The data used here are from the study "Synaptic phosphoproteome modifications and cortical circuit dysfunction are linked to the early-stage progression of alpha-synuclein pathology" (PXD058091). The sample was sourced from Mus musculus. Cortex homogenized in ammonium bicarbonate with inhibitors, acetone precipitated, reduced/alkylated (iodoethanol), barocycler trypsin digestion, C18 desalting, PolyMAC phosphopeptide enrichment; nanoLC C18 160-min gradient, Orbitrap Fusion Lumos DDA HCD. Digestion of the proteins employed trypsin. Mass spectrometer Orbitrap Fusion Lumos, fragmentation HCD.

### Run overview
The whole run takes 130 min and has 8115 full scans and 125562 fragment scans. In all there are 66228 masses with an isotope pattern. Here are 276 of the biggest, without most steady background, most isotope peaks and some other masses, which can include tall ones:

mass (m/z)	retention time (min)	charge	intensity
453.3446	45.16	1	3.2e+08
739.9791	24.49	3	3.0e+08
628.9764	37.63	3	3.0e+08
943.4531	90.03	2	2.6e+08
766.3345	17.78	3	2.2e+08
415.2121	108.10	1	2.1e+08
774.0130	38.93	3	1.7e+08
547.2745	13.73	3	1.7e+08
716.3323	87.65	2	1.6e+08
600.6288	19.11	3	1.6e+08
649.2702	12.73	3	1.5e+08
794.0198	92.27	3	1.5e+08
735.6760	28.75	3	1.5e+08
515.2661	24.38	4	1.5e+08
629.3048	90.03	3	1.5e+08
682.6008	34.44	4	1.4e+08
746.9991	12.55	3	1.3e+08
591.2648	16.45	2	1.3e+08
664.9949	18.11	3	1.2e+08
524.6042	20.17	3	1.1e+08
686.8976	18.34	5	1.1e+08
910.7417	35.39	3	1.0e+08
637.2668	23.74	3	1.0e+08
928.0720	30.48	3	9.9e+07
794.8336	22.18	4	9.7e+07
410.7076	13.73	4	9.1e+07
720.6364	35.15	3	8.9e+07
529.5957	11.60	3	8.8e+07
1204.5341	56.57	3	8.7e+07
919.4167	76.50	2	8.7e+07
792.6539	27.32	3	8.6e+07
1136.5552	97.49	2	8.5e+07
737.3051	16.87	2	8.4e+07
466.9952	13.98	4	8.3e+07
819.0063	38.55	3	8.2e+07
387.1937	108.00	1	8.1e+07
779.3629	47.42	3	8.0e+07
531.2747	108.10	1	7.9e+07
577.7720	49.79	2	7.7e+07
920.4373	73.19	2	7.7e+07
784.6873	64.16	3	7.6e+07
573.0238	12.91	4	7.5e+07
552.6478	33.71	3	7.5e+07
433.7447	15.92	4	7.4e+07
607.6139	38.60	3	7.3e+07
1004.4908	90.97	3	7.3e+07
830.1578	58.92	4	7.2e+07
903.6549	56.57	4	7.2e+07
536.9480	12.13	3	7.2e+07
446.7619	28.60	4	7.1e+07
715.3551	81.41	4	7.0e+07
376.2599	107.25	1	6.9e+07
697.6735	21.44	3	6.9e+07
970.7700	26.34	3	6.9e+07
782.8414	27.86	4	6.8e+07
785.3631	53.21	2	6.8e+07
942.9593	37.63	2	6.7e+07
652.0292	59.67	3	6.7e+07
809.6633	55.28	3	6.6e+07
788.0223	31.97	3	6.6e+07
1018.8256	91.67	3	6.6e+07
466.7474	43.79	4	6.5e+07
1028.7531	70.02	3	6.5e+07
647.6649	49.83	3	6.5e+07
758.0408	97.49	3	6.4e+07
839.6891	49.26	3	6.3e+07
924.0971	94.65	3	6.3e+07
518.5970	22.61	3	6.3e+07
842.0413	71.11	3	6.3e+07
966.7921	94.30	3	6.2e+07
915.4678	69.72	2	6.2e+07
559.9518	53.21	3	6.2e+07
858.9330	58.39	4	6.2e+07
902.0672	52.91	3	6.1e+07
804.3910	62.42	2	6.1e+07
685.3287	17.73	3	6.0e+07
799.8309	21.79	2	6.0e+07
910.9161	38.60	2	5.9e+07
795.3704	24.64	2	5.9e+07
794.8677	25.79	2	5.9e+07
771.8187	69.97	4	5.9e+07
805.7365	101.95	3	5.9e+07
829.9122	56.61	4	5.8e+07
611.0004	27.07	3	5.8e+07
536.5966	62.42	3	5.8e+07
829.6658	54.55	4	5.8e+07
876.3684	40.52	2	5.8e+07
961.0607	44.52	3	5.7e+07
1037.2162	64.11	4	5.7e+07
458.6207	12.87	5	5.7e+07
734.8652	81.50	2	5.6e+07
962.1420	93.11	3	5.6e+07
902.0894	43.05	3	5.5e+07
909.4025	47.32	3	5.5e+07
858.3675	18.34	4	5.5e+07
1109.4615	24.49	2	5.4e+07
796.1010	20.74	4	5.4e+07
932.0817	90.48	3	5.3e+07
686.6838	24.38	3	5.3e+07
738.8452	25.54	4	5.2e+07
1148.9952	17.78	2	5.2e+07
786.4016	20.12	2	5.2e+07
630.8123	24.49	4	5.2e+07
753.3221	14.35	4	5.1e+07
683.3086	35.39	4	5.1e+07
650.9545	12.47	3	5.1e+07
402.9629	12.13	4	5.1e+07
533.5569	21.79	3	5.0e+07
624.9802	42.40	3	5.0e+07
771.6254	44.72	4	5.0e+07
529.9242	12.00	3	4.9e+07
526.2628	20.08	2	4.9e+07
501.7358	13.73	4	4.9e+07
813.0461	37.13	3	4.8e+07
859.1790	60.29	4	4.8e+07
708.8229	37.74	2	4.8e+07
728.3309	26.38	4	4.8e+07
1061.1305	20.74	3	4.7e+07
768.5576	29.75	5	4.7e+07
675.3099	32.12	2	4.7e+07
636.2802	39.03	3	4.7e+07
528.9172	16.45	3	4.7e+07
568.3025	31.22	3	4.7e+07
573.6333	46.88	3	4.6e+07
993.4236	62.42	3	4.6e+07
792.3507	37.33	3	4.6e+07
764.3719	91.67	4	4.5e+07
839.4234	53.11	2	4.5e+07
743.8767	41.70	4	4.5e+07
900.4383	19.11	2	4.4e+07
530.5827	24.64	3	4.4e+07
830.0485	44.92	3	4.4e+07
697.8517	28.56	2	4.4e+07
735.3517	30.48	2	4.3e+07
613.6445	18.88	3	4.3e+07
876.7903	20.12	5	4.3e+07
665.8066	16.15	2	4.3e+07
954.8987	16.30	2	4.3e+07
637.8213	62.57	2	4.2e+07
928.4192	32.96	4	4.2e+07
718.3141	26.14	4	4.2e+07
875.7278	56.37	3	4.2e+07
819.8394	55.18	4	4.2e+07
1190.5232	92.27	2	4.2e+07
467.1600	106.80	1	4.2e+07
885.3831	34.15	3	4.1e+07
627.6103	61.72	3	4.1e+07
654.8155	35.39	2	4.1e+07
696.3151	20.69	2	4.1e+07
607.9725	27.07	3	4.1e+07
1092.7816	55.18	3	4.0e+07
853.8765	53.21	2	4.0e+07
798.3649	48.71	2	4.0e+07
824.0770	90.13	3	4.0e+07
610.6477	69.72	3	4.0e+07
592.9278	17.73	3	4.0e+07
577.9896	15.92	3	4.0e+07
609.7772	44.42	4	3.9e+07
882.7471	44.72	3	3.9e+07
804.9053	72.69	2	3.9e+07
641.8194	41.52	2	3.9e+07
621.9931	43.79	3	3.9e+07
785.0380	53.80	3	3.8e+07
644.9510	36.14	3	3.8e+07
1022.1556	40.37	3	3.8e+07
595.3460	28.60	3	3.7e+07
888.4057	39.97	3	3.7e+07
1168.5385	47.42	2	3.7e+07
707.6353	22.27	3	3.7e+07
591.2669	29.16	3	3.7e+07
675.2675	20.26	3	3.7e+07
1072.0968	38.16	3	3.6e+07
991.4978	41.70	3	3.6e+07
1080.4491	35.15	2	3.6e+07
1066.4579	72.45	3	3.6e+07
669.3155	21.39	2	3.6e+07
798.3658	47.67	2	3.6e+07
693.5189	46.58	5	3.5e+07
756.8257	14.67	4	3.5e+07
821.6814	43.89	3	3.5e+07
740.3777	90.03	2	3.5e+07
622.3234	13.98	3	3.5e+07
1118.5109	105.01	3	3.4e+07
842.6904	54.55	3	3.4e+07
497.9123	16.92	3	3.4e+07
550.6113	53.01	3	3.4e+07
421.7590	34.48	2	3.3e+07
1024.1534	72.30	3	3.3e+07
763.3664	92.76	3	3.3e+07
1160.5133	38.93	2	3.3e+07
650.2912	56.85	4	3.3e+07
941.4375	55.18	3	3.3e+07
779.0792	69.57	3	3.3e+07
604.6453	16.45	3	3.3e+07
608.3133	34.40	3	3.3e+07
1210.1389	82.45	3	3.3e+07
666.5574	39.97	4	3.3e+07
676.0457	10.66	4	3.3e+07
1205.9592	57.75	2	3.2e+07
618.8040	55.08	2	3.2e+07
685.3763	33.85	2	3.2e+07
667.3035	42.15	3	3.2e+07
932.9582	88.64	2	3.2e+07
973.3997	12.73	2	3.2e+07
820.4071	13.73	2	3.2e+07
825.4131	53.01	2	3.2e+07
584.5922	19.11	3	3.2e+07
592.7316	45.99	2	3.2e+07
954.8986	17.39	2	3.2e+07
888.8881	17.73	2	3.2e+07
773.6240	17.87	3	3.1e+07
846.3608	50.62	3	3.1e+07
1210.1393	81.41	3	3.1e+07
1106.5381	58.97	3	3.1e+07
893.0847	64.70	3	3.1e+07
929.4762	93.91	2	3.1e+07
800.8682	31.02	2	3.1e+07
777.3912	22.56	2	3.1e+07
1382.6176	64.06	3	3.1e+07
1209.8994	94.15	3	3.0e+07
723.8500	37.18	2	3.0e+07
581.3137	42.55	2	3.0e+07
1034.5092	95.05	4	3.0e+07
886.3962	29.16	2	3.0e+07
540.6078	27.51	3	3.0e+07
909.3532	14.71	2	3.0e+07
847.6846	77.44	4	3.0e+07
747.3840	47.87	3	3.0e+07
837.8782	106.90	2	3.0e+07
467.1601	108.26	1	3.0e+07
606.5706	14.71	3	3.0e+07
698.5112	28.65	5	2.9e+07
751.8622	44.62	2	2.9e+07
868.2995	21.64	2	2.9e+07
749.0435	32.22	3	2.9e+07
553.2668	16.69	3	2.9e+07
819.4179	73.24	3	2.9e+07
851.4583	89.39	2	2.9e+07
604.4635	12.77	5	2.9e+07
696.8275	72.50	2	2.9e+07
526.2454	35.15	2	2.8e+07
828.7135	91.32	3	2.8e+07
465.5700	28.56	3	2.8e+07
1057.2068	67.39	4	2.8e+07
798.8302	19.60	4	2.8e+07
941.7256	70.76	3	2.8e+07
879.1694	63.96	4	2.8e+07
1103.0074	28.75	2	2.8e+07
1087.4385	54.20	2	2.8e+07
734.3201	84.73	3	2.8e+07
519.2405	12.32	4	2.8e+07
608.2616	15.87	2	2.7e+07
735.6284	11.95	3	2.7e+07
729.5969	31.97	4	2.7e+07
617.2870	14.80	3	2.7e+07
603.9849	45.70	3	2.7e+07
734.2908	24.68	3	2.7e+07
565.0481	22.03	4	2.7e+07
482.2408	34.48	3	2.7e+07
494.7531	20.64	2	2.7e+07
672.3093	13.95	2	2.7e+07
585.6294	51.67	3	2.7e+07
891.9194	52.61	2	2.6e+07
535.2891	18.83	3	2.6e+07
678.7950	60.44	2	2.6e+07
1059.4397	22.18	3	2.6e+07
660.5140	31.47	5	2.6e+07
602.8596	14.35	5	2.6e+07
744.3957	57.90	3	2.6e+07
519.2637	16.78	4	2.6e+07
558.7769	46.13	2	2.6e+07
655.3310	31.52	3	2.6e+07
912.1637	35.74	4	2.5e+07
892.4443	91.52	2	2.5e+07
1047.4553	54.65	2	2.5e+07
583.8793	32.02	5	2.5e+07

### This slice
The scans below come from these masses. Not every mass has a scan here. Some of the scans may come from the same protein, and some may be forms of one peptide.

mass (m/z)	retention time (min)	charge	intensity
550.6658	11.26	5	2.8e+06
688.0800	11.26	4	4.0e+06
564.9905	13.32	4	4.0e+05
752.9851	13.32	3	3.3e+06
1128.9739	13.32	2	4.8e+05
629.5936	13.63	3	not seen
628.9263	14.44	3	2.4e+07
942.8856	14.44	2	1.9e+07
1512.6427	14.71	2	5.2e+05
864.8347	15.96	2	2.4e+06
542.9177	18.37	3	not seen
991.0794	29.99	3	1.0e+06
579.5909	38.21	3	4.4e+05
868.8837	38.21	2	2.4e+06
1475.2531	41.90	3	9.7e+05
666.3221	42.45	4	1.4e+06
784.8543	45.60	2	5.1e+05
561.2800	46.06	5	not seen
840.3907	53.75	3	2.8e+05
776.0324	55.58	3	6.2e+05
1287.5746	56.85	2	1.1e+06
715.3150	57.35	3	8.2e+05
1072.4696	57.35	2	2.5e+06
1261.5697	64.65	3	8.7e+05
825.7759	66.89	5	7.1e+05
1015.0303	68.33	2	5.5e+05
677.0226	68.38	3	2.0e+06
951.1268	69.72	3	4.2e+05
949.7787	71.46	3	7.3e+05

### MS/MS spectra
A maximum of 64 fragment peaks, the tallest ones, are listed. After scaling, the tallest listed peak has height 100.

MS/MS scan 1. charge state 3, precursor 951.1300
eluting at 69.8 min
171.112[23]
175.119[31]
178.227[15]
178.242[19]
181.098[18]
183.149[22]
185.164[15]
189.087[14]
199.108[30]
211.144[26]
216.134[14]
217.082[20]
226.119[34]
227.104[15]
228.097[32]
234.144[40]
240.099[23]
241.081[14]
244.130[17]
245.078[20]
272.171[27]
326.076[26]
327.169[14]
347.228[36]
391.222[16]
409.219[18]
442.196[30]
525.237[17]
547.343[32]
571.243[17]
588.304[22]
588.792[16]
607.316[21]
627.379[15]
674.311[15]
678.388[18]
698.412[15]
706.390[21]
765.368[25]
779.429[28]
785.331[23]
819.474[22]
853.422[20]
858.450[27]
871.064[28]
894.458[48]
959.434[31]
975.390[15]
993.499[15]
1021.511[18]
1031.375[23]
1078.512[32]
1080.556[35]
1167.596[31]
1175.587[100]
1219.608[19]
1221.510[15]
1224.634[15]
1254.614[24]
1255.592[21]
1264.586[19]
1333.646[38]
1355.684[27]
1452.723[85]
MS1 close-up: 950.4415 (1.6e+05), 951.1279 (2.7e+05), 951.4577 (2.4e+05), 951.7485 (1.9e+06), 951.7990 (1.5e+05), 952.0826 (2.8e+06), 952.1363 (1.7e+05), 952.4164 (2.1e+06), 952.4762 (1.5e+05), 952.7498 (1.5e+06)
Annotation: y10 (1175.587), y12 (1333.646), y1 (175.119), y7 (858.450), b7 (819.474), y10++ (588.304), b5 (607.316), b6 (706.390), y21++ (1255.592), y8 (1021.511), a2 (185.164), y6 (698.412), y5 (627.379)
Plausible peptides:
#1 IVEHQVLMKT[+79.9663]VC[+57.0215]GTPGYC[+57.0215]APEILR | fair, 70%
#2 IVEHQVLMKTVC[+57.0215]GT[+79.9663]PGYC[+57.0215]APEILR | speculative, 15%
Protein: Calcium/calmodulin-dependent protein kinase type IV (Camk4, P08414)

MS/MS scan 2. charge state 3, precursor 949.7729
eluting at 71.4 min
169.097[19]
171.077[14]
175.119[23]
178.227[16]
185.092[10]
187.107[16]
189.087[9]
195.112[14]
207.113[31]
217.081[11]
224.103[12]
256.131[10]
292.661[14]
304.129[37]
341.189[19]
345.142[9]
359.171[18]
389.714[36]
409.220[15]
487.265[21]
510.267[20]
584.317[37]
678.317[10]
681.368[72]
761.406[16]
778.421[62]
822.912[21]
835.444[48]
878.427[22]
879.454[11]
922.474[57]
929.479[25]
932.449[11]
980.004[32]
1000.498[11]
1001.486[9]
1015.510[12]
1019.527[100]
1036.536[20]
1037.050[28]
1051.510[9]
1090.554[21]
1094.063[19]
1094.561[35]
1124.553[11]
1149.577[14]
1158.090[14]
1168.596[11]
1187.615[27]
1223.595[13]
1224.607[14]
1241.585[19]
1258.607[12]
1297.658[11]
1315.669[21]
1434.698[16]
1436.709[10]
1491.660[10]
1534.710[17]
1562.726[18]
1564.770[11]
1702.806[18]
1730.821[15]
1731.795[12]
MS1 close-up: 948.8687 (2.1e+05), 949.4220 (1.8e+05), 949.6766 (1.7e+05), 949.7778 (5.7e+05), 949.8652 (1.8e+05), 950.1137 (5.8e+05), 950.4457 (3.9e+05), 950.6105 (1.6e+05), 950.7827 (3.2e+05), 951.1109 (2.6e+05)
Annotation: y11 (1019.527), y7 (681.368), y8 (778.421), y10 (922.474), y9 (835.444), y6 (584.317), b3-H3PO4 (304.129), y8++ (389.714), y23++ isotope (1094.561), y21++ (980.004), y13 (1187.615), y20++ (929.479), y1 (175.119), y15 (1315.669), y12 (1090.554), y5 (487.265), y22++ (1036.536), y11++ (510.267), internal AP (169.097), y23++ (1094.063), y7++ (341.189), b15-H3PO4 (1562.726), b17-H3PO4 (1730.821), y9-H2O++ (409.220), y6++ (292.661), y24++ (1158.090), internal PP (195.112), y24-NH3++ (1149.577), y26-NH3++ (1258.607), y15-H2O (1297.658), internal PS (185.092), internal APS (256.131)
Plausible peptides:
#1 S[+79.9663]FSMQDLTTIRGDGAPAPSGPPPPGTGR | fair, 65%
#2 SFS[+79.9663]MQDLTTIRGDGAPAPSGPPPPGTGR | speculative, 35%
Protein: Receptor expression-enhancing protein 1 (Reep1, Q8BGH4)

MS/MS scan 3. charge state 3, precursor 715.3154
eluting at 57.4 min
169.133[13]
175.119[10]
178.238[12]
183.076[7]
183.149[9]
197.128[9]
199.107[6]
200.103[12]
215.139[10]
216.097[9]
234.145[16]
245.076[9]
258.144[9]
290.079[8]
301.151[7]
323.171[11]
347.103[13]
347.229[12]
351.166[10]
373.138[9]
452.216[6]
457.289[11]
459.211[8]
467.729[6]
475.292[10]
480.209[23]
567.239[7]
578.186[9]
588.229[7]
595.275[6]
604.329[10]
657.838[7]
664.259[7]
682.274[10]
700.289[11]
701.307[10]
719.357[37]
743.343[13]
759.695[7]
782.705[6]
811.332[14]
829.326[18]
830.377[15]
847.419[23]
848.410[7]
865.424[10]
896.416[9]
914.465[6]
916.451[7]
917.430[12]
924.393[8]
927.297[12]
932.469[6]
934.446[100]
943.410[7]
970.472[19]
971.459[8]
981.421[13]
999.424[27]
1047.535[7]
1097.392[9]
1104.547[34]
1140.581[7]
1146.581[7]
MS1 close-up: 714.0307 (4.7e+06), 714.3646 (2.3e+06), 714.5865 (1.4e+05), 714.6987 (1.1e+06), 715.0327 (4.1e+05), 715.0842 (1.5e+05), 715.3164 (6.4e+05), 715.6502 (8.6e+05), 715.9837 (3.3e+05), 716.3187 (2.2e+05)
Annotation: y8 (934.446), y6 (719.357), y10 (1104.547), b10-H3PO4 (999.424), y7 (847.419), b8-H3PO4 (829.326), y2 (234.145), y7-NH3 (830.377), b8 (927.297), y8-NH3 (917.430), y3 (347.229), b7-H3PO4 (700.289), y4 (475.292), y5 (604.329), a2 (215.139), internal SQ (216.097), internal GIS (258.144), internal QDE (373.138), b5-H2O (578.186), b10 (1097.392), internal DE (245.076), y8-NH3++ (459.211), y9 (1047.535), y8-H2O (916.451), y8++ (467.729)
Plausible peptides:
#1 ELS[+79.9663]GESDELGISQDEQLSK | good, 90%
#2 ELSGES[+79.9663]DELGISQDEQLSK | speculative, 5%
Protein: SH3 domain-containing kinase-binding protein 1 (Sh3kbp1, Q8R550)

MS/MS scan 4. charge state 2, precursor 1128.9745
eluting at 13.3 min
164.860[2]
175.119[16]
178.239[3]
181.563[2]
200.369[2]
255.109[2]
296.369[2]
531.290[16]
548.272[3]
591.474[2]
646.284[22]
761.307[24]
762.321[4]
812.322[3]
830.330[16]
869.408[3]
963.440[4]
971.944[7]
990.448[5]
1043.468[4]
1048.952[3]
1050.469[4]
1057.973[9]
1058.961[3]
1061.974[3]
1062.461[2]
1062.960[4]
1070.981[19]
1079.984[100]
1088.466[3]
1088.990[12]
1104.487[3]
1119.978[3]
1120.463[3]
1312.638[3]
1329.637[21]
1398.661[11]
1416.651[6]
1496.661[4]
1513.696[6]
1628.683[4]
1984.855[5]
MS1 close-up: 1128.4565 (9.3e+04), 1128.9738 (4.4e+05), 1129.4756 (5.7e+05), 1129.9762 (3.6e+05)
Annotation: parent-H3PO4++ (1079.984), b7 (761.307), b6 (646.284), y11 (1329.637), y4 (531.290), b8-H3PO4 (830.330), y1 (175.119), y12-H3PO4 (1398.661), y17-H3PO4++ (971.944), y13-H3PO4 (1513.696), y8 (990.448), b18-H3PO4 (1984.855), b15-H3PO4 (1628.683), y12 (1496.661), y9 (1104.487), parent-NH3++ (1120.463), parent-H2O++ (1119.978)
Plausible peptides:
#1 TDRGTDDS[+79.9663]PKNSQEDLQDR | good, 90%
Protein: Transcription elongation factor A protein-like 3 (Tceal3, Q8R0A5) (or a close relative)

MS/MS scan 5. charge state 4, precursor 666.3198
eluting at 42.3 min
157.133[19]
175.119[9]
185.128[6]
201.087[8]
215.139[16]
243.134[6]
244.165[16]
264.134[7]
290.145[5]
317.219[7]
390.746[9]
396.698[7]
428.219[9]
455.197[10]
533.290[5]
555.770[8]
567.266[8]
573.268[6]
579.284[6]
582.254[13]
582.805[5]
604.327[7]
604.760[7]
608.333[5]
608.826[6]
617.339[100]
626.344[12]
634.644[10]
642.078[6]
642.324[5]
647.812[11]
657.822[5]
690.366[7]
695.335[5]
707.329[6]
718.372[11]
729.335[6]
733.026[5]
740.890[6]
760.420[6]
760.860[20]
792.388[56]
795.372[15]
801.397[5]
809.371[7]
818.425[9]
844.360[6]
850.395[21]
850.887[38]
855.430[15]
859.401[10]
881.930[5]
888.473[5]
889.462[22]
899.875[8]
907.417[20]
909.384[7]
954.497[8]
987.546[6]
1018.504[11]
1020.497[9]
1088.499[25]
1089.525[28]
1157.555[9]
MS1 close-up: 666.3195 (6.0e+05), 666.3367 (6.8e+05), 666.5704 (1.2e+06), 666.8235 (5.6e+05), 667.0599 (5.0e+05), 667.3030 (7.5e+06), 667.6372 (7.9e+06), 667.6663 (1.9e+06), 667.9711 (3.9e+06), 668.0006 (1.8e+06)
Annotation: y8 (855.430), y7 (718.372), y8++ (428.219), y9 (954.497), y3 (317.219), y6 (604.327), y14++ (740.890), y5 (533.290)
Plausible peptides:
#1 KS[+79.9663]SSSVHLM[+15.9949]EPQTTVVHNATDGIK | speculative, 25%
#2 KSSSS[+79.9663]VHLM[+15.9949]EPQTTVVHNATDGIK | speculative, 25%
#3 KSSS[+79.9663]SVHLM[+15.9949]EPQTTVVHNATDGIK | speculative, 20%
#4 KSS[+79.9663]SSVHLM[+15.9949]EPQTTVVHNATDGIK | speculative, 15%
Protein: Calcium/calmodulin-dependent protein kinase II gamma (Camk2g, A0A286YCB8)
Likely co-fragmented peptide: ELAEAQDDSILK/2 at m/z 666.34, with b2 (243.134), y6 (690.366), y7 (818.425), y8 (889.462), y9 (1018.504)

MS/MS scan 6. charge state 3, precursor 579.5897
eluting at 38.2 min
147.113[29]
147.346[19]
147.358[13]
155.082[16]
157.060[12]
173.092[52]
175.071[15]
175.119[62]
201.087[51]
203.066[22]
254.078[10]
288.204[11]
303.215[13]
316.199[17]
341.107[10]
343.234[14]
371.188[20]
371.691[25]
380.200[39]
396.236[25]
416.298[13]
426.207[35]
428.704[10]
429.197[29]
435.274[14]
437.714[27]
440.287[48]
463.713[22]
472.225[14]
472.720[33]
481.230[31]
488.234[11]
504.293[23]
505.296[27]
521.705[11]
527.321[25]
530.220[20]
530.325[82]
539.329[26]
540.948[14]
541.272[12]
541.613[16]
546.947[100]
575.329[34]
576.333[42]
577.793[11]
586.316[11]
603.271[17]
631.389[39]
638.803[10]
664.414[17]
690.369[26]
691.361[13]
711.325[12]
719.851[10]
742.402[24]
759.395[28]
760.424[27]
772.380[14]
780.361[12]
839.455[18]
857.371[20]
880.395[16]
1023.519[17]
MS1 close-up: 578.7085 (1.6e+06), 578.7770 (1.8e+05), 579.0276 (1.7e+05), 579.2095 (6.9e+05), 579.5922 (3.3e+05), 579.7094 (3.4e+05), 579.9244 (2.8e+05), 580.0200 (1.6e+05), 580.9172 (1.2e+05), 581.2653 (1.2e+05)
Annotation: a2 (173.092), b2 (201.087), y4 (440.287), y1 (147.113), y5 (527.321), y7 (742.402), b4 (371.188), y8 (839.455), y10-H3PO4 (1023.519), y3 (343.234), y14-H3PO4++ (719.851)
Plausible peptides:
#1 AELGMNDS[+79.9663]PSQSPPVK | firm, 98%
Protein: Acetyl-coenzyme A synthetase, cytoplasmic (Acss2, Q9QXG4)

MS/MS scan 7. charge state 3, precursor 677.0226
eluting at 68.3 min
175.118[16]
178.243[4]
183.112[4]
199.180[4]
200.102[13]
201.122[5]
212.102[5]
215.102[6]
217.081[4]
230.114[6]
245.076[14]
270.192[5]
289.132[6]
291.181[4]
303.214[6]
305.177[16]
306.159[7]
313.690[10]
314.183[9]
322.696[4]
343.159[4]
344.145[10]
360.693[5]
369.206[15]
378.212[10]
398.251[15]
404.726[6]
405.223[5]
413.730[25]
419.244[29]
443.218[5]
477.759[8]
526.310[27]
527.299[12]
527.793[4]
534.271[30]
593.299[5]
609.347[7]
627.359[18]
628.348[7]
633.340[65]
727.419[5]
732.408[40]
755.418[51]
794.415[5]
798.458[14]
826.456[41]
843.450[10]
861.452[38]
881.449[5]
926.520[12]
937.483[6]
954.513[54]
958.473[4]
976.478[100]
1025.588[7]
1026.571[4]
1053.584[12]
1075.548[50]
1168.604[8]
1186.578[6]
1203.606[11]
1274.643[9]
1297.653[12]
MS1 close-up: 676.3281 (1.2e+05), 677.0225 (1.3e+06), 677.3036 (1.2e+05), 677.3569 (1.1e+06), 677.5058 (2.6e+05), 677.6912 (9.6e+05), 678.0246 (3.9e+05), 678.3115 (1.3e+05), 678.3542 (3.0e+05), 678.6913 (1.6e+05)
Annotation: y8 (976.478), y5 (633.340), b8 (954.513), b6 (755.418), y9 (1075.548), b7 (826.456), y6 (732.408), y7 (861.452), y4 (534.271), y3 (419.244), b4 (526.310), b7++ (413.730), b5 (627.359), b5-H2O++ (305.177), y1 (175.118), b6-H2O++ (369.206), b3 (398.251), a7 (798.458), internal DE (245.076), internal QA (200.102), a8 (926.520), b9 (1053.584), b11 (1297.653), b9++ (527.299), y10 (1203.606), internal VDE (344.145), b6++ (378.212), b5++ (314.183), y11 (1274.643), b10 (1168.604), b8++ (477.759), b5-H2O (609.347), y2 (306.159), a9 (1025.588), y2-NH3 (289.132), y10-NH3 (1186.578), b8-NH3 (937.483), internal QT (230.114), internal VD (215.102), b7-H2O++ (404.726), a6 (727.419), b2 (270.192), internal QT-H2O (212.102), internal VDEV (443.218), y10-H2O++ (593.299), y8-H2O (958.473), internal DE-CO (217.081), internal QVD (343.159)
Plausible peptides:
#1 RLQQTQAQVDEVVDIMR | firm, 99%
Protein: Vesicle-associated membrane protein 2 (Vamp2, P63044)

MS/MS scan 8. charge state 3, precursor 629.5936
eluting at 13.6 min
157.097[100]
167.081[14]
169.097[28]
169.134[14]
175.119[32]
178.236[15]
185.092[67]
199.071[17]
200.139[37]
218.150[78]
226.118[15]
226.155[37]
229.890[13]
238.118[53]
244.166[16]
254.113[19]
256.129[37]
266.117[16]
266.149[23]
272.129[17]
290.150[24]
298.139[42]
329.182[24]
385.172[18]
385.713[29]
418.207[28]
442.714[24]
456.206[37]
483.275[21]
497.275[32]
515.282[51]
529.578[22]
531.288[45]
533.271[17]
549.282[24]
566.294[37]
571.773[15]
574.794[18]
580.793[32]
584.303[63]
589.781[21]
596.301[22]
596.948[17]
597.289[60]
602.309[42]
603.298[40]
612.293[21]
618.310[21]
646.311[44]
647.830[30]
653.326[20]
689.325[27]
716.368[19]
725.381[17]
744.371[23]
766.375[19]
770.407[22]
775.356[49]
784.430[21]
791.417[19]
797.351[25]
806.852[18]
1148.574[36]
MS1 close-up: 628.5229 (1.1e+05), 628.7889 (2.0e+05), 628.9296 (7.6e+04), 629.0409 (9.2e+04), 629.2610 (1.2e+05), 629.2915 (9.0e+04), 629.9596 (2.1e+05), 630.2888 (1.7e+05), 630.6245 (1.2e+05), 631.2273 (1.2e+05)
Annotation: y6 (775.356), y4 (531.288), y5 (646.311), y1 (175.119), y3 (418.207), b8-H3PO4 (797.351), y2 (290.150), y4++ (266.149), b15-H3PO4++ (806.852)
Plausible peptides:
#1 GTDDS[+79.9663]PKNSQEDLQDR with an M+2 precursor | tentative, 55%
#2 GTDDSPKNS[+79.9663]QEDLQDR with an M+2 precursor | speculative, 20%
#3 GT[+79.9663]DDSPKNSQEDLQDR with an M+2 precursor | speculative, 15%
Protein: Transcription elongation factor A protein-like 3 (Tceal3, Q8R0A5) (or a close relative)

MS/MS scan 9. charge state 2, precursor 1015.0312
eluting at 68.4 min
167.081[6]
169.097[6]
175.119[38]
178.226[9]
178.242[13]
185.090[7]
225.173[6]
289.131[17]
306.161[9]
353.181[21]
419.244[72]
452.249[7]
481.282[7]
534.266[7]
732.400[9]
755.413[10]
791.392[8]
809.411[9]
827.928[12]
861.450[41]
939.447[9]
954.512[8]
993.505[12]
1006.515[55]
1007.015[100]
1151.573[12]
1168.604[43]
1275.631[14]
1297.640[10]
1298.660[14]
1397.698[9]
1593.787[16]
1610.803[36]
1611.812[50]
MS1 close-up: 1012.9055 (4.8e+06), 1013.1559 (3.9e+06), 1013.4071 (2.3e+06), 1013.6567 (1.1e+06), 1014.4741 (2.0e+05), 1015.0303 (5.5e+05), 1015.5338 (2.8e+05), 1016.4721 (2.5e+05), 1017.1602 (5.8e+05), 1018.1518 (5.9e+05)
The same neutral mass as scan 7, at another charge and at about the same time. Recurring here: that scan's b10, b11, y1, y2, y3, y4, y6 and y7.
Annotation: parent-NH3++ isotope (1007.015), y3 (419.244), parent-NH3++ (1006.515), b14 isotope (1611.812), b10 (1168.604), y7 (861.450), y1 (175.119), b14 (1610.803), y2-NH3 (289.131), b14-NH3 (1593.787), b10-NH3 (1151.573), b11 (1297.640), b6 (755.413), y6 (732.400), y2 (306.161), b7-NH3 (809.411), b8 (954.512), y4 (534.266)
Plausible peptides:
#1 RLQQTQAQVDEVVDIMR | firm, 99%
Protein: Vesicle-associated membrane protein 2 (Vamp2, P63044)

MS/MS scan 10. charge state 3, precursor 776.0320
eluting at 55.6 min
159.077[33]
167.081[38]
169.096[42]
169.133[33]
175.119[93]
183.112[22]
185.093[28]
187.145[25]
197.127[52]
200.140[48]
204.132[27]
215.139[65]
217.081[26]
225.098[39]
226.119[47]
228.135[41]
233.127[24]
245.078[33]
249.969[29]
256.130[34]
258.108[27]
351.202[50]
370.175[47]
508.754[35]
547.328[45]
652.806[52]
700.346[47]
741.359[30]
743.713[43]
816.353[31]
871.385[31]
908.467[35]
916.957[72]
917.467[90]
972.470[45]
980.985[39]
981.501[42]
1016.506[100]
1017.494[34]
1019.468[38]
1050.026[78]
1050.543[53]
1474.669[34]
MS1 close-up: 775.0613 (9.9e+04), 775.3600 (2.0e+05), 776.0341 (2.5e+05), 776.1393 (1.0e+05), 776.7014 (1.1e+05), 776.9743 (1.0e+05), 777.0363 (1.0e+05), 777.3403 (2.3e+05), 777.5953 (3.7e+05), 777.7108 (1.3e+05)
Annotation: y9 (1016.506), y3 (351.202), y13++ (700.346), y5 (547.328), y9++ (508.754), b2 (245.078), y2 (204.132), a2 (217.081)
Plausible peptides:
#1 EDSPLGSPGSQPGTPDEQPVFGK | good, 90%
Protein: Ermin (Ermn, Q5EBJ4)

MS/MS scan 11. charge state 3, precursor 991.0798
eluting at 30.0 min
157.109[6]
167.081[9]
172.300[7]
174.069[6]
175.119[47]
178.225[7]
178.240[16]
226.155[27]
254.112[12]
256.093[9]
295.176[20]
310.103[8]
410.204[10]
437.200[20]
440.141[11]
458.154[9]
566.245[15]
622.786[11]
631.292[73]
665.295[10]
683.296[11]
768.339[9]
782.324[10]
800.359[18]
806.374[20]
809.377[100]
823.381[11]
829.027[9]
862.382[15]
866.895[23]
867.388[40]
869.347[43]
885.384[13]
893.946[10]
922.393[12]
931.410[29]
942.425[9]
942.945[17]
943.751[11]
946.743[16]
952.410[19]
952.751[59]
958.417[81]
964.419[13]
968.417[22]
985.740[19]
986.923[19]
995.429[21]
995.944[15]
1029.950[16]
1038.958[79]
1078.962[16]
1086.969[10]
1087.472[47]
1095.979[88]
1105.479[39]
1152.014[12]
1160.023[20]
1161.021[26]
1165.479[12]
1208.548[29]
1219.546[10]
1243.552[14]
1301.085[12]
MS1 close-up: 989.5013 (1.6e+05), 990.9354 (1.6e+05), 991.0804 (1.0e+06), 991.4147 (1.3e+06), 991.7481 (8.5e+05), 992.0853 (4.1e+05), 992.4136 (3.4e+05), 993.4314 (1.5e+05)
Annotation: y13++ (809.377), y18++ (1095.979), parent-H3PO4+++ (958.417), y17++ (1038.958), y10++ (631.292), y1 (175.119), y9-H2O (1087.472), y7 (869.347), y9 (1105.479), y20++ (1208.548), y15++ (931.410), internal PK (226.155), y14++ (866.895), y8 (968.417), y16++ (995.429), y3 (437.200), y19++ (1160.023), y16-NH3++ (986.923), y17-H2O++ (1029.950), y4 (566.245), y10-H2O (1243.552), b7-H3PO4 (683.296), y10-NH3++ (622.786), y18-H2O++ (1086.969), y6 (782.324), b5-H3PO4 (458.154), b3-H2O (256.093), y1-H2O (157.109)
Plausible peptides:
#1 GTDDS[+79.9663]PKNSQEDLQDRHVSSEEMMR | fair, 70%
#2 GT[+79.9663]DDSPKNSQEDLQDRHVSSEEMMR | speculative, 30%
Protein: Transcription elongation factor A protein-like 3 (Tceal3, Q8R0A5) (or a close relative)

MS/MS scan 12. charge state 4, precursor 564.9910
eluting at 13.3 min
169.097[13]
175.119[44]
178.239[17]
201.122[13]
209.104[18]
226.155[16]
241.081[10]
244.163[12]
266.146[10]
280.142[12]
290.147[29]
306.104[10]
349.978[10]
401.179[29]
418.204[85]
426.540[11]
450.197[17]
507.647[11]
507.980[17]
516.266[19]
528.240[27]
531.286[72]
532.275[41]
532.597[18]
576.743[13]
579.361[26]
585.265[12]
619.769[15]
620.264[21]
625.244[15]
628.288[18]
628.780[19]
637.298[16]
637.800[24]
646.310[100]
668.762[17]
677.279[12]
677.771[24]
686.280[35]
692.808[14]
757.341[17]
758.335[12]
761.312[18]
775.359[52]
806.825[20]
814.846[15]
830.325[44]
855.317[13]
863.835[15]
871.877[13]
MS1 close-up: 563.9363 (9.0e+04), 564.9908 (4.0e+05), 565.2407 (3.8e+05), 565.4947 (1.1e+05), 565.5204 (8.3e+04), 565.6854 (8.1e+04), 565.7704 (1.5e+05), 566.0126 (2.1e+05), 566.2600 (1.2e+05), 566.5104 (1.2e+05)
Same neutral mass as scan 4, at another charge and at about the same time. The peaks in common include scan 4's b7, y1 and y4.
Annotation: y5 (646.310), y3 (418.204), y4 (531.286), y6 (775.359), y1 (175.119), b8-H3PO4 (830.325), y2 (290.147), y3-NH3 (401.179), b10-H3PO4++ (528.240), b12++ (677.771), b12-H3PO4++ (628.780), b7 (761.312), y6-H2O (757.341), b12-H2O++ (668.762), internal PK (226.155), b15-H3PO4++ (814.846), b11-H2O++ (625.244), b15++ (863.835), b13-H3PO4++ (692.808), b15-NH3++ (855.317), b11-H3PO4++ (585.265), y6-NH3 (758.335), y4++ (266.146)
Plausible peptides:
#1 TDRGTDDS[+79.9663]PKNSQEDLQDR | good, 90%
Protein: Transcription elongation factor A protein-like 3 (Tceal3, Q8R0A5) (or a close relative)

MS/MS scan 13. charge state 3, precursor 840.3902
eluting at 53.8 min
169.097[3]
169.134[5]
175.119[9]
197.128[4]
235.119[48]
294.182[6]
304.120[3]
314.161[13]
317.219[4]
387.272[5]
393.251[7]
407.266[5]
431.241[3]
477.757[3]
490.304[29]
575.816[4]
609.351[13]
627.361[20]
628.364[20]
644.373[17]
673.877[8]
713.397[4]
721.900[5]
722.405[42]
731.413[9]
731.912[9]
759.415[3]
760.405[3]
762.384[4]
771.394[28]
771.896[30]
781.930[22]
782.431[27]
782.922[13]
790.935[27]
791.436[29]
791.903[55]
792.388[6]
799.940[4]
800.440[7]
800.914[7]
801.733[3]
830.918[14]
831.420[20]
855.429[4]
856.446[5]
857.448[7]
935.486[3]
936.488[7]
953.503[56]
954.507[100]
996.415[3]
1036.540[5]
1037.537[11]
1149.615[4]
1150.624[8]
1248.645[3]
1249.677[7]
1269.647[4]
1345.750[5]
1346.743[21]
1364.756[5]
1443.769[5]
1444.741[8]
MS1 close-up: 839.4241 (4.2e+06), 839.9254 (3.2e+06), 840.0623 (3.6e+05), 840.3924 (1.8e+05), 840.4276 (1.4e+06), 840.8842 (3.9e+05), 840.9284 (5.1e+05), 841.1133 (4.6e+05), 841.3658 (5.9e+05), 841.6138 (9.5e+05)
Annotation: nothing assigned
Plausible peptides: no reliable match

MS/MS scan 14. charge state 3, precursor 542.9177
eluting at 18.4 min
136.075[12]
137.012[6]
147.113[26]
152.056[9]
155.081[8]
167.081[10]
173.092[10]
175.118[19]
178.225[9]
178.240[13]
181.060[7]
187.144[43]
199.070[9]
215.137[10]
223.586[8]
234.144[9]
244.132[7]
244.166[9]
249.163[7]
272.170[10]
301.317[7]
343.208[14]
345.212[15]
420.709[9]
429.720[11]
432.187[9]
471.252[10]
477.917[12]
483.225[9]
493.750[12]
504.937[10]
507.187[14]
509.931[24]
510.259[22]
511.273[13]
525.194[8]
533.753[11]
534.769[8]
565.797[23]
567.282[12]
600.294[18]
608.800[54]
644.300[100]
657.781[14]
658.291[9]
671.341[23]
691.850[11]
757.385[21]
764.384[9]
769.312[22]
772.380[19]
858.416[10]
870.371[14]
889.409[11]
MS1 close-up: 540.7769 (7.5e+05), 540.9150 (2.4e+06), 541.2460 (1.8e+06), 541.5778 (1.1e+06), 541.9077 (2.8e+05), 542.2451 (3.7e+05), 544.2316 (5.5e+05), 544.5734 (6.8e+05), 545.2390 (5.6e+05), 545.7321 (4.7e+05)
Annotation: b6 (644.300), y1 (147.113), y7-H3PO4 (671.341), y7 (769.312), parent-H3PO4+++ (510.259), b7 (757.385), y8-H3PO4 (772.380), y6-H3PO4 (600.294), y3 (345.212), y8 (870.371), b8++ (429.720), y5-H3PO4 (471.252), b8-H2O++ (420.709), y9-H2O++ (483.225)
Plausible peptides:
#1 RSPSTDITAEGS[+79.9663]PTK | good, 95%
Protein: Potassium voltage-gated channel subfamily KQT member 5 (Kcnq5, Q9JK45)

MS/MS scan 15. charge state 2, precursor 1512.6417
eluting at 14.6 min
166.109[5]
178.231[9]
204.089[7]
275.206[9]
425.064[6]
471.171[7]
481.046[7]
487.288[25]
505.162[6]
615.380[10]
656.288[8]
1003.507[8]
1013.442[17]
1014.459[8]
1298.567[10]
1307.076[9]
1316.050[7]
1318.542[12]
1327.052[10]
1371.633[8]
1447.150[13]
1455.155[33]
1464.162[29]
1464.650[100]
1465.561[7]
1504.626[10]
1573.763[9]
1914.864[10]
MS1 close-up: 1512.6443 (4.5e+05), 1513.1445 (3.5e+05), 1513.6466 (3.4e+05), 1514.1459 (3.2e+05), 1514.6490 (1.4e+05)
Annotation: y4 (487.288), b9 (1013.442), y5 (615.380), y2 (275.206), b6 (656.288)
Plausible peptides:
#1 EGKPEDEVEPEDEEKS[+79.9663]DEEEKPDKK | tentative, 60%
Protein: a variant or close relative of Transcription elongation factor A protein-like 3 (Tceal3, Q8R0A5), if the peptide is right

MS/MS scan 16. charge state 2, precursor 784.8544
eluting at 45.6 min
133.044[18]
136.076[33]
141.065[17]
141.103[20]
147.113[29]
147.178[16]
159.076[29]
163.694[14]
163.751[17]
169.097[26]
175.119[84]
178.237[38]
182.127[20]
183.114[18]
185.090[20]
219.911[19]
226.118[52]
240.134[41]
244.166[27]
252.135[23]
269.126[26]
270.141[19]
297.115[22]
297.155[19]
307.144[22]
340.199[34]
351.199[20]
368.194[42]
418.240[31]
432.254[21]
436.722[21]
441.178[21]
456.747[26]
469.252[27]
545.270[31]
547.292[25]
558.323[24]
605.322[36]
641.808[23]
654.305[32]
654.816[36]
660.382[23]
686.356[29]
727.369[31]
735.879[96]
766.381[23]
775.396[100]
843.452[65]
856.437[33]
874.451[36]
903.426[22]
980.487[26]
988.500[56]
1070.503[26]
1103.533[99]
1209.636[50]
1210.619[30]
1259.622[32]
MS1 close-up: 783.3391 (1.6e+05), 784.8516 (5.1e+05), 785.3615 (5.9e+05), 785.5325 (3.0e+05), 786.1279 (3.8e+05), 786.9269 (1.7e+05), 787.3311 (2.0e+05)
Annotation: y7 (775.396), y10 (1103.533), y1 (175.119), y9 (988.500), b5-H3PO4 (368.194), y8 (874.451), y12 (1259.622), y4 (418.240), b4-H3PO4 (269.126)
Plausible peptides:
#1 AGT[+79.9663]GVDNVDLEAATR | firm, 99%
Protein: D-3-phosphoglycerate dehydrogenase (Phgdh, Q61753)

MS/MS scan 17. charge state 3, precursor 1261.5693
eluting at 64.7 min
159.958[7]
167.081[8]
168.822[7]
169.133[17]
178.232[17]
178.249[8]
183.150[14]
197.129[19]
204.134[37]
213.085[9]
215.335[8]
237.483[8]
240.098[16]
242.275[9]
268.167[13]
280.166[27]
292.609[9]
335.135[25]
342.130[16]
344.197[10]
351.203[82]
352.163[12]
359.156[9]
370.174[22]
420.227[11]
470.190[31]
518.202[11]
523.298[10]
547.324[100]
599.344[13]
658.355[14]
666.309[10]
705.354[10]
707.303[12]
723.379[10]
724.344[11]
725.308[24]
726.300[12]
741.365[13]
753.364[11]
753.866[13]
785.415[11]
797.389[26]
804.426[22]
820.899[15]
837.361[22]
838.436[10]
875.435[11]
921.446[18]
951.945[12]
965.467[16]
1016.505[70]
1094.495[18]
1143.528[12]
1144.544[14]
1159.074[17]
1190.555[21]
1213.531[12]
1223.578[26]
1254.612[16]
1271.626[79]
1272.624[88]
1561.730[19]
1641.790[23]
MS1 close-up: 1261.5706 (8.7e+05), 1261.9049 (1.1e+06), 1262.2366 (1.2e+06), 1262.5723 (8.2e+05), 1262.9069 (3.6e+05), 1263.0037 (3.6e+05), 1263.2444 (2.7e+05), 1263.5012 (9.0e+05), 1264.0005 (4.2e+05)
Annotation: y5 (547.324), y12 isotope (1272.624), y3 (351.203), y12 (1271.626), y9 (1016.505), y2 (204.134), internal PDEQ (470.190), internal PGSQ (370.174), y7 (804.426), internal PDE (342.130), y16++ (820.899), y6-NH3 (658.355), internal PLG (268.167), b22-H3PO4++ (1143.528), b7-NH3 (724.344), b13-NH3++ (705.354), internal PDEQPV (666.309), internal PVF (344.197)
Plausible peptides:
#1 EGSPLKEESLAREDS[+79.9663]PLGS[+79.9663]PGSQPGTPDEQPVFGK | speculative, 25%
#2 EGS[+79.9663]PLKEESLAREDS[+79.9663]PLGSPGSQPGTPDEQPVFGK | speculative, 25%
#3 EGSPLKEES[+79.9663]LAREDS[+79.9663]PLGSPGSQPGTPDEQPVFGK | speculative, 15%
#4 EGS[+79.9663]PLKEESLAREDSPLGS[+79.9663]PGSQPGTPDEQPVFGK | speculative, 10%
Protein: Ermin (Ermn, Q5EBJ4), if the peptide is right

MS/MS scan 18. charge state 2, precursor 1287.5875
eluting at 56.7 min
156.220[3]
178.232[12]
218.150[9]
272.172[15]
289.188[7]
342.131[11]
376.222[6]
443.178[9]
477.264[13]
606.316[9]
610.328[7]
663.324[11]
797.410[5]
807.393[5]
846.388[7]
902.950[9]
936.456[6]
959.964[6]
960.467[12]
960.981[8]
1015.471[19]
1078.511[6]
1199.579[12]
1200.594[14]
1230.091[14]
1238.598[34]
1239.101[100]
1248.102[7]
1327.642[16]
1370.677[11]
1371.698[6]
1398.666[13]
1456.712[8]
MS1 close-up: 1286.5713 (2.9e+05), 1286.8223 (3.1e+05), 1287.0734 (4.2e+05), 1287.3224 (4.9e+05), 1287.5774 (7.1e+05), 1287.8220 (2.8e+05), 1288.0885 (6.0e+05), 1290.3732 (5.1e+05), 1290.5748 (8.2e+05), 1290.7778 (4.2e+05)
Annotation: parent-H3PO4++ (1238.598), b9 (1015.471), b12 (1327.642), b13 (1398.666), y5 (477.264), y19-H3PO4++ isotope (960.467), b11 (1199.579), y2 (218.150), y6 (606.316), y3 (289.188), y11-H3PO4 (1078.511), y19-H3PO4++ (959.964), y4 (376.222)
Plausible peptides:
#1 LSELDDRADALQAGAS[+79.9663]QFETSAAK | good, 90%
Protein: Vesicle-associated membrane protein 2 (Vamp2, P63044) (or a close relative)

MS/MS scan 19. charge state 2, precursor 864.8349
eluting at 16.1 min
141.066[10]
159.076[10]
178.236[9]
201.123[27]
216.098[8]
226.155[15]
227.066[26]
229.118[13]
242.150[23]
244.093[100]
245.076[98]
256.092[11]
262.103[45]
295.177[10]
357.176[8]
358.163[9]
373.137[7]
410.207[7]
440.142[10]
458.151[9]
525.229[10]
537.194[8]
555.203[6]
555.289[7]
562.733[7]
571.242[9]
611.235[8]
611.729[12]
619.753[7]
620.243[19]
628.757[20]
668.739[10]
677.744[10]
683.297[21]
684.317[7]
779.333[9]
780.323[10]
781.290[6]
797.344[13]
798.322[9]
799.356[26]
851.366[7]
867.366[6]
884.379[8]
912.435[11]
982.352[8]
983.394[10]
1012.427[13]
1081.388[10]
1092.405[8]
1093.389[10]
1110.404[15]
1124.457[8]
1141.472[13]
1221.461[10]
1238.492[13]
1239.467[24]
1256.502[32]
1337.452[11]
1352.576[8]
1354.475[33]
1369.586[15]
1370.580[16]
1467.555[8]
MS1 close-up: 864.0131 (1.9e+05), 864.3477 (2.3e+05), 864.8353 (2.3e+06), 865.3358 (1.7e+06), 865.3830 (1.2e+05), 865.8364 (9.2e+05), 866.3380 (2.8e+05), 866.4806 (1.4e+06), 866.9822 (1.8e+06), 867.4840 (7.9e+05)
Annotation: y2-H2O (244.093), y2-NH3 (245.076), y2 (262.103), b12 (1354.475), b12-H3PO4 (1256.502), internal DL-CO (201.123), b11 (1239.467), internal LQ (242.150), b7-H3PO4 (683.297), b12-H3PO4++ (628.757), b13-H3PO4 isotope (1370.580), internal PK (226.155), b13-H3PO4 (1369.586), b10 (1110.404), b10-H3PO4 (1012.427), b11-H3PO4 (1141.472), internal DL (229.118), b8-H3PO4 (797.344), b3-H2O (256.092), b12-NH3 (1337.452), b10-NH3 (1093.389), b2 (159.076), b2-H2O (141.066), b12++ (677.744), b12-H2O++ (668.739), b11-H2O (1221.461), b11-H3PO4++ (571.242), b14++ (798.322), y3-NH3 (358.163), b5-H3PO4 (458.151), b11-H2O++ (611.235), internal SQ (216.098), b13 (1467.555), b10-H2O (1092.405), b9 (982.352), b9-H3PO4 (884.379), y3-H2O (357.176), internal PKNSQ (555.289), internal QED (373.137), b7 (781.290), b6-H3PO4 (555.203)
Plausible peptides:
#1 GTDDS[+79.9663]PKNSQEDLQD | firm, 98%
Protein: Transcription elongation factor A protein-like 3 (Tceal3, Q8R0A5) (or a close relative)

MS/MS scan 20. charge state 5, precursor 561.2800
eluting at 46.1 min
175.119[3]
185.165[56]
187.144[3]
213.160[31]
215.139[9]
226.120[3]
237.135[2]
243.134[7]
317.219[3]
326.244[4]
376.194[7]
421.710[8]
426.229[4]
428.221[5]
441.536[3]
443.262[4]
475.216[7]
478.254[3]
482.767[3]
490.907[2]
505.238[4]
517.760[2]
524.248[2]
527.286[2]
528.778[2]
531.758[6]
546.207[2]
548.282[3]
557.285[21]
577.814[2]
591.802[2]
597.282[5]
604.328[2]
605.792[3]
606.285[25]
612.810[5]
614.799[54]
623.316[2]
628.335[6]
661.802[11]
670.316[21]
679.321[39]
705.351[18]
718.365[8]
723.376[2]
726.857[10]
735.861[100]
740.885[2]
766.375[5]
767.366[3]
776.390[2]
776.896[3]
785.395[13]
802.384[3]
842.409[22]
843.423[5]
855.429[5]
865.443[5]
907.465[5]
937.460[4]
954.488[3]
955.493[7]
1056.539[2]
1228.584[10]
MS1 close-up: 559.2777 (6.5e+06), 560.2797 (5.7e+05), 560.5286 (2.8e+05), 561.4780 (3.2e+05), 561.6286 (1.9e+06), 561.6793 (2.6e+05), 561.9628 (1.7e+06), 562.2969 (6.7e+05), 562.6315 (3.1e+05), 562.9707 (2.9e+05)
Annotation: b11++ (661.802), y7 (718.365), b8++ (475.216), y12++ (628.335), b9++ (531.758), y8 (855.429), b11-H3PO4++ (612.810), b10++ (597.282), y8++ (428.221), b8-H3PO4++ (426.229), y9-NH3 (937.460), b9-H3PO4++ (482.767), b10-H3PO4++ (548.282), y9 (954.488), y3 (317.219), b11+++ (441.536), y14++ (740.885), y11++ (577.814), y10++ (527.286), y6 (604.328)
Plausible peptides:
#1 RKS[+79.9663]SSSVHLMEPQTTVVHNATDGIK | speculative, 25%
#2 RKSSS[+79.9663]SVHLMEPQTTVVHNATDGIK | speculative, 25%
#3 RKSSSS[+79.9663]VHLMEPQTTVVHNATDGIK | speculative, 20%
#4 RKSS[+79.9663]SSVHLMEPQTTVVHNATDGIK | speculative, 20%
Protein: Calcium/calmodulin-dependent protein kinase II gamma (Camk2g, A0A286YCB8)

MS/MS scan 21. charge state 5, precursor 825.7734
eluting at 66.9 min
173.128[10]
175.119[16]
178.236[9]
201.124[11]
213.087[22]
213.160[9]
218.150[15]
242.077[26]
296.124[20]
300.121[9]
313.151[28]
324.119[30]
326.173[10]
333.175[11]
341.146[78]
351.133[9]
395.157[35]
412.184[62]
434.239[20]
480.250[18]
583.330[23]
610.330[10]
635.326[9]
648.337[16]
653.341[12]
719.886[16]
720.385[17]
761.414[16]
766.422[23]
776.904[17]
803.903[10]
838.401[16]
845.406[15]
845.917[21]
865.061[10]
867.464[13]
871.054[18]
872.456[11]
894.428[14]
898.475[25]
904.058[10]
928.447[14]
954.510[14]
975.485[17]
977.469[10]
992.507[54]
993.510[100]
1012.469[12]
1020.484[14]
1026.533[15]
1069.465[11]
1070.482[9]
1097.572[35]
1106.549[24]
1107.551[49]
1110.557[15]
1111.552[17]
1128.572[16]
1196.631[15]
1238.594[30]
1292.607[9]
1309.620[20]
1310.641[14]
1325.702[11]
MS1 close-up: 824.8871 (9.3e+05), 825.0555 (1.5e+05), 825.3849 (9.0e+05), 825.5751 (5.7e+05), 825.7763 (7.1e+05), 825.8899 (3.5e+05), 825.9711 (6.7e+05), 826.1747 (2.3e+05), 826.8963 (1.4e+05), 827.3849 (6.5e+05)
Annotation: b7 (766.422), y5 (583.330), b8++ (434.239), b11-NH3 (1111.552), y1 (175.119), b11 (1128.572), y14++ (845.406), b11-H2O (1110.557), y16-H3PO4++ (928.447), b9 (954.510), b8 (867.464), b6 (653.341), y18-H3PO4++ (1069.465), y10++ (610.330), b6-H2O (635.326)
Plausible peptides:
#1 RPPSQSLTSSSLSSPDIFDS[+79.9663]PS[+79.9663]PEEDKEEHISLAHR with an M+2 precursor | fair, 75%
#2 RPPSQSLTSSSLSS[+79.9663]PDIFDSPS[+79.9663]PEEDKEEHISLAHR with an M+2 precursor | speculative, 10%
Protein: SH3 domain-containing kinase-binding protein 1 (Sh3kbp1, Q8R550)

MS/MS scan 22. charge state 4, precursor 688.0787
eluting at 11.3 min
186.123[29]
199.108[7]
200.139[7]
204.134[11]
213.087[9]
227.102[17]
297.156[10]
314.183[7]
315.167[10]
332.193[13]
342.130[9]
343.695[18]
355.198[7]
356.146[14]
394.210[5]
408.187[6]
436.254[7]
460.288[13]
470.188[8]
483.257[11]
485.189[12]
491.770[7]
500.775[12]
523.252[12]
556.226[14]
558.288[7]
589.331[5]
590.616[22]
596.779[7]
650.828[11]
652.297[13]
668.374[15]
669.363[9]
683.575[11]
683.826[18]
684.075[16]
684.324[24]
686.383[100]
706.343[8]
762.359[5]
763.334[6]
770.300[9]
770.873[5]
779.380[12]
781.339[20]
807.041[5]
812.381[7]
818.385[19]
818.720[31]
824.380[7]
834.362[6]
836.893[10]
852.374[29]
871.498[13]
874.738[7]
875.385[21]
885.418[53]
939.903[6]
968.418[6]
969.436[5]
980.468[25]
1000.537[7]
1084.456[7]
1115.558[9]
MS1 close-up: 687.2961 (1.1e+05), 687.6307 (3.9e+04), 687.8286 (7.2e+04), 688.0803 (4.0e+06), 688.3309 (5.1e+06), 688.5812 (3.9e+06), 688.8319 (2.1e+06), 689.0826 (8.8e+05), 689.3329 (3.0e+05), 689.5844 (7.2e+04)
Annotation: y6 (686.383), y16++ (885.418), y22+++ isotope (818.720), y2-H2O (186.123), b8 (852.374), b9 (980.468), internal PEEEAK (684.324), y16+++ (590.616), b16++ (875.385), b7 (781.339), y22+++ (818.385), y6++ (343.695), parent-NH3++++ (683.826), internal PE (227.102), parent-NH3++++ isotope (684.075), y6-H2O (668.374), internal PEE (356.146), internal PEEEA (556.226), y4 (460.288), b6 (652.297), y3 (332.193), y8 (871.498), y14++ (779.380), b5 (523.252), internal PEEE (485.189), y9++ (500.775), parent-H2O++++ (683.575), y2 (204.134), internal PEKQ (483.257), y12++ (650.828), y3-NH3 (315.167), y15++ (836.893), b3 (297.156), internal PD (213.087), y6-NH3 (669.363), internal PDE (342.130), internal PDEQ (470.188), y13-NH3++ (706.343), internal KPE (355.198), internal PE-CO (199.108), y9-H2O++ (491.770), internal AK (200.139), b11++ (596.779), y9 (1000.537), y8++ (436.254), y3-H2O (314.183), y10++ (558.288), a8 (824.380), b8-H2O (834.362), b17++ (939.903), b18++ (968.418), y5 (589.331), y14-NH3++ (770.873), b4 (394.210)
Plausible peptides:
#1 [-17.0265]-QGKPEEEAKPDEQGQDEGKPEKQGK | firm, 99%
Protein: Transcription elongation factor A protein-like 3 (Tceal3, Q8R0A5)

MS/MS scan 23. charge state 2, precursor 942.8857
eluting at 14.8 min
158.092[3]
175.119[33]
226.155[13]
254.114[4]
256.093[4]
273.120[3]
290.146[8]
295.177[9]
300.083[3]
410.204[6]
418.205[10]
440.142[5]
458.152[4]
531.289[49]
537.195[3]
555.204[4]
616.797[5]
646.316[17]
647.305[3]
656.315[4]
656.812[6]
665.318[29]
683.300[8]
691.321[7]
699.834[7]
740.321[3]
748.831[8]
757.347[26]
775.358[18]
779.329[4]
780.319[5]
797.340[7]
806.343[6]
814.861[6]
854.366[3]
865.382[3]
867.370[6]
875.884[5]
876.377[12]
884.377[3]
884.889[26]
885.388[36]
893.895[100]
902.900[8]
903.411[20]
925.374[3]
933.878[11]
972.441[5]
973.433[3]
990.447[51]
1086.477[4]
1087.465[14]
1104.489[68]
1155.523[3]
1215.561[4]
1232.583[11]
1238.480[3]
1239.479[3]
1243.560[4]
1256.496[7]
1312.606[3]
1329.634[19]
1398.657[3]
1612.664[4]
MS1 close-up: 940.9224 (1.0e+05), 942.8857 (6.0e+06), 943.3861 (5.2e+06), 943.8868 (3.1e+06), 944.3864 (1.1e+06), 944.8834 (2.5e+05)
Compared with scan 4, this peptide measures about 372.18 Da lighter. The peaks in common include scan 4's y1, y4, y8, y9 and y11.
Annotation: parent-H3PO4++ (893.895), y9 (1104.489), y8 (990.447), y4 (531.289), y1 (175.119), y11++ (665.318), y6-H2O (757.347), y7 (903.411), y11 (1329.634), y6 (775.358), y5 (646.316), y9-NH3 (1087.465), internal PK (226.155), y10 (1232.583), parent-H2O++ (933.878), y3 (418.205), y12++ (748.831), b7-H3PO4 (683.300), y2 (290.146), b8-H3PO4 (797.340), b12-H3PO4 (1256.496), y12-H3PO4++ (699.834), y14-H3PO4++ (814.861), y13++ (806.343), y11-NH3++ (656.812), y8-H2O (972.441), y10++ (616.797), y9-H2O (1086.477), b6-H3PO4 (555.204), b3-H2O (256.093), y11-H2O++ (656.315), b5-H3PO4 (458.152), b15-H3PO4 (1612.664), y10-NH3 (1215.561), y2-NH3 (273.120), y11-NH3 (1312.606), y8-NH3 (973.433), y12-H3PO4 (1398.657), b9-H3PO4 (884.377), y15-H3PO4++ (865.382), y1-NH3 (158.092)
Plausible peptides:
#1 GTDDS[+79.9663]PKNSQEDLQDR | firm, 99%
Protein: Transcription elongation factor A protein-like 3 (Tceal3, Q8R0A5) (or a close relative)

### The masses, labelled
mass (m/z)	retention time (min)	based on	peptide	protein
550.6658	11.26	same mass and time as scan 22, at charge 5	[-17.0265]-QGKPEEEAKPDEQGQDEGKPEKQGK	Tceal3
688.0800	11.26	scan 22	[-17.0265]-QGKPEEEAKPDEQGQDEGKPEKQGK	Tceal3
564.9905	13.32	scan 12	TDRGTDDS[+79.9663]PKNSQEDLQDR	Tceal3 (or a close relative)
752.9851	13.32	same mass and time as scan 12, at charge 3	TDRGTDDS[+79.9663]PKNSQEDLQDR	Tceal3 (or a close relative)
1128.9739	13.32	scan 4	TDRGTDDS[+79.9663]PKNSQEDLQDR	Tceal3 (or a close relative)
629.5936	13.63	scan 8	GTDDS[+79.9663]PKNSQEDLQDR with an M+2 precursor (site uncertain)	Tceal3 (or a close relative)
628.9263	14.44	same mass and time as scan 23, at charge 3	GTDDS[+79.9663]PKNSQEDLQDR	Tceal3 (or a close relative)
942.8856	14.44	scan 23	GTDDS[+79.9663]PKNSQEDLQDR	Tceal3 (or a close relative)
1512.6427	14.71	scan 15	EGKPEDEVEPEDEEKS[+79.9663]DEEEKPDKK (uncertain)	a variant or close relative of Tceal3, if the peptide is right
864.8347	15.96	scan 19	GTDDS[+79.9663]PKNSQEDLQD	Tceal3 (or a close relative)
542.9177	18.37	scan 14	RSPSTDITAEGS[+79.9663]PTK	Kcnq5
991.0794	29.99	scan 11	GTDDS[+79.9663]PKNSQEDLQDRHVSSEEMMR (site uncertain)	Tceal3 (or a close relative)
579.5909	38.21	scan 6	AELGMNDS[+79.9663]PSQSPPVK	Acss2
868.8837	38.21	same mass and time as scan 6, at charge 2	AELGMNDS[+79.9663]PSQSPPVK	Acss2
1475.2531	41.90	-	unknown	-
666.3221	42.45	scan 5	KS[+79.9663]SSSVHLM[+15.9949]EPQTTVVHNATDGIK (site uncertain)	Camk2g
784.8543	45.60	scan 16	AGT[+79.9663]GVDNVDLEAATR	Phgdh
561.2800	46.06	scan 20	RKS[+79.9663]SSSVHLMEPQTTVVHNATDGIK (site uncertain)	Camk2g
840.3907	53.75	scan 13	unknown	-
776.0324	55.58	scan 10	EDSPLGSPGSQPGTPDEQPVFGK	Ermn
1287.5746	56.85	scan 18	LSELDDRADALQAGAS[+79.9663]QFETSAAK	Vamp2 (or a close relative)
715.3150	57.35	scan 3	ELS[+79.9663]GESDELGISQDEQLSK (site uncertain)	Sh3kbp1
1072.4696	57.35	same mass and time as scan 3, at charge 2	ELS[+79.9663]GESDELGISQDEQLSK (site uncertain)	Sh3kbp1
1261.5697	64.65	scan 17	EGSPLKEESLAREDS[+79.9663]PLGS[+79.9663]PGSQPGTPDEQPVFGK (only a guess)	Ermn, if the peptide is right
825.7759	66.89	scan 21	RPPSQSLTSSSLSSPDIFDS[+79.9663]PS[+79.9663]PEEDKEEHISLAHR with an M+2 precursor (site uncertain)	Sh3kbp1
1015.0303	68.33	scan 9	RLQQTQAQVDEVVDIMR	Vamp2
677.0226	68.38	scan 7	RLQQTQAQVDEVVDIMR	Vamp2
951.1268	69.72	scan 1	IVEHQVLMKT[+79.9663]VC[+57.0215]GTPGYC[+57.0215]APEILR (site uncertain)	Camk4
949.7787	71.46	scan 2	S[+79.9663]FSMQDLTTIRGDGAPAPSGPPPPGTGR (site uncertain)	Reep1

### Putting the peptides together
- Scans 3 and 21: 2 peptides of SH3 domain-containing kinase-binding protein 1 (Sh3kbp1, Q8R550). These scans cover residues 154-172 and 534-569 of its 709 residues.
- Scans 4, 8, 11, 12, 19, 22 and 23: 5 peptides of Transcription elongation factor A protein-like 3 (Tceal3, Q8R0A5). These scans cover residues 46-70 and 113-140 of its 200 residues. 4 of the peptides could also come from a close relative. Scan 15 may belong here too.
- Scans 5 and 20: 2 peptides of Calcium/calmodulin-dependent protein kinase II gamma (Camk2g, A0A286YCB8). These scans cover residues 159-183 of its 224 residues.
- Scans 7, 9 and 18: 2 peptides of Vesicle-associated membrane protein 2 (Vamp2, P63044). These scans cover residues 31-47 and 60-83 of its 116 residues. 1 of the peptides could also come from a close relative.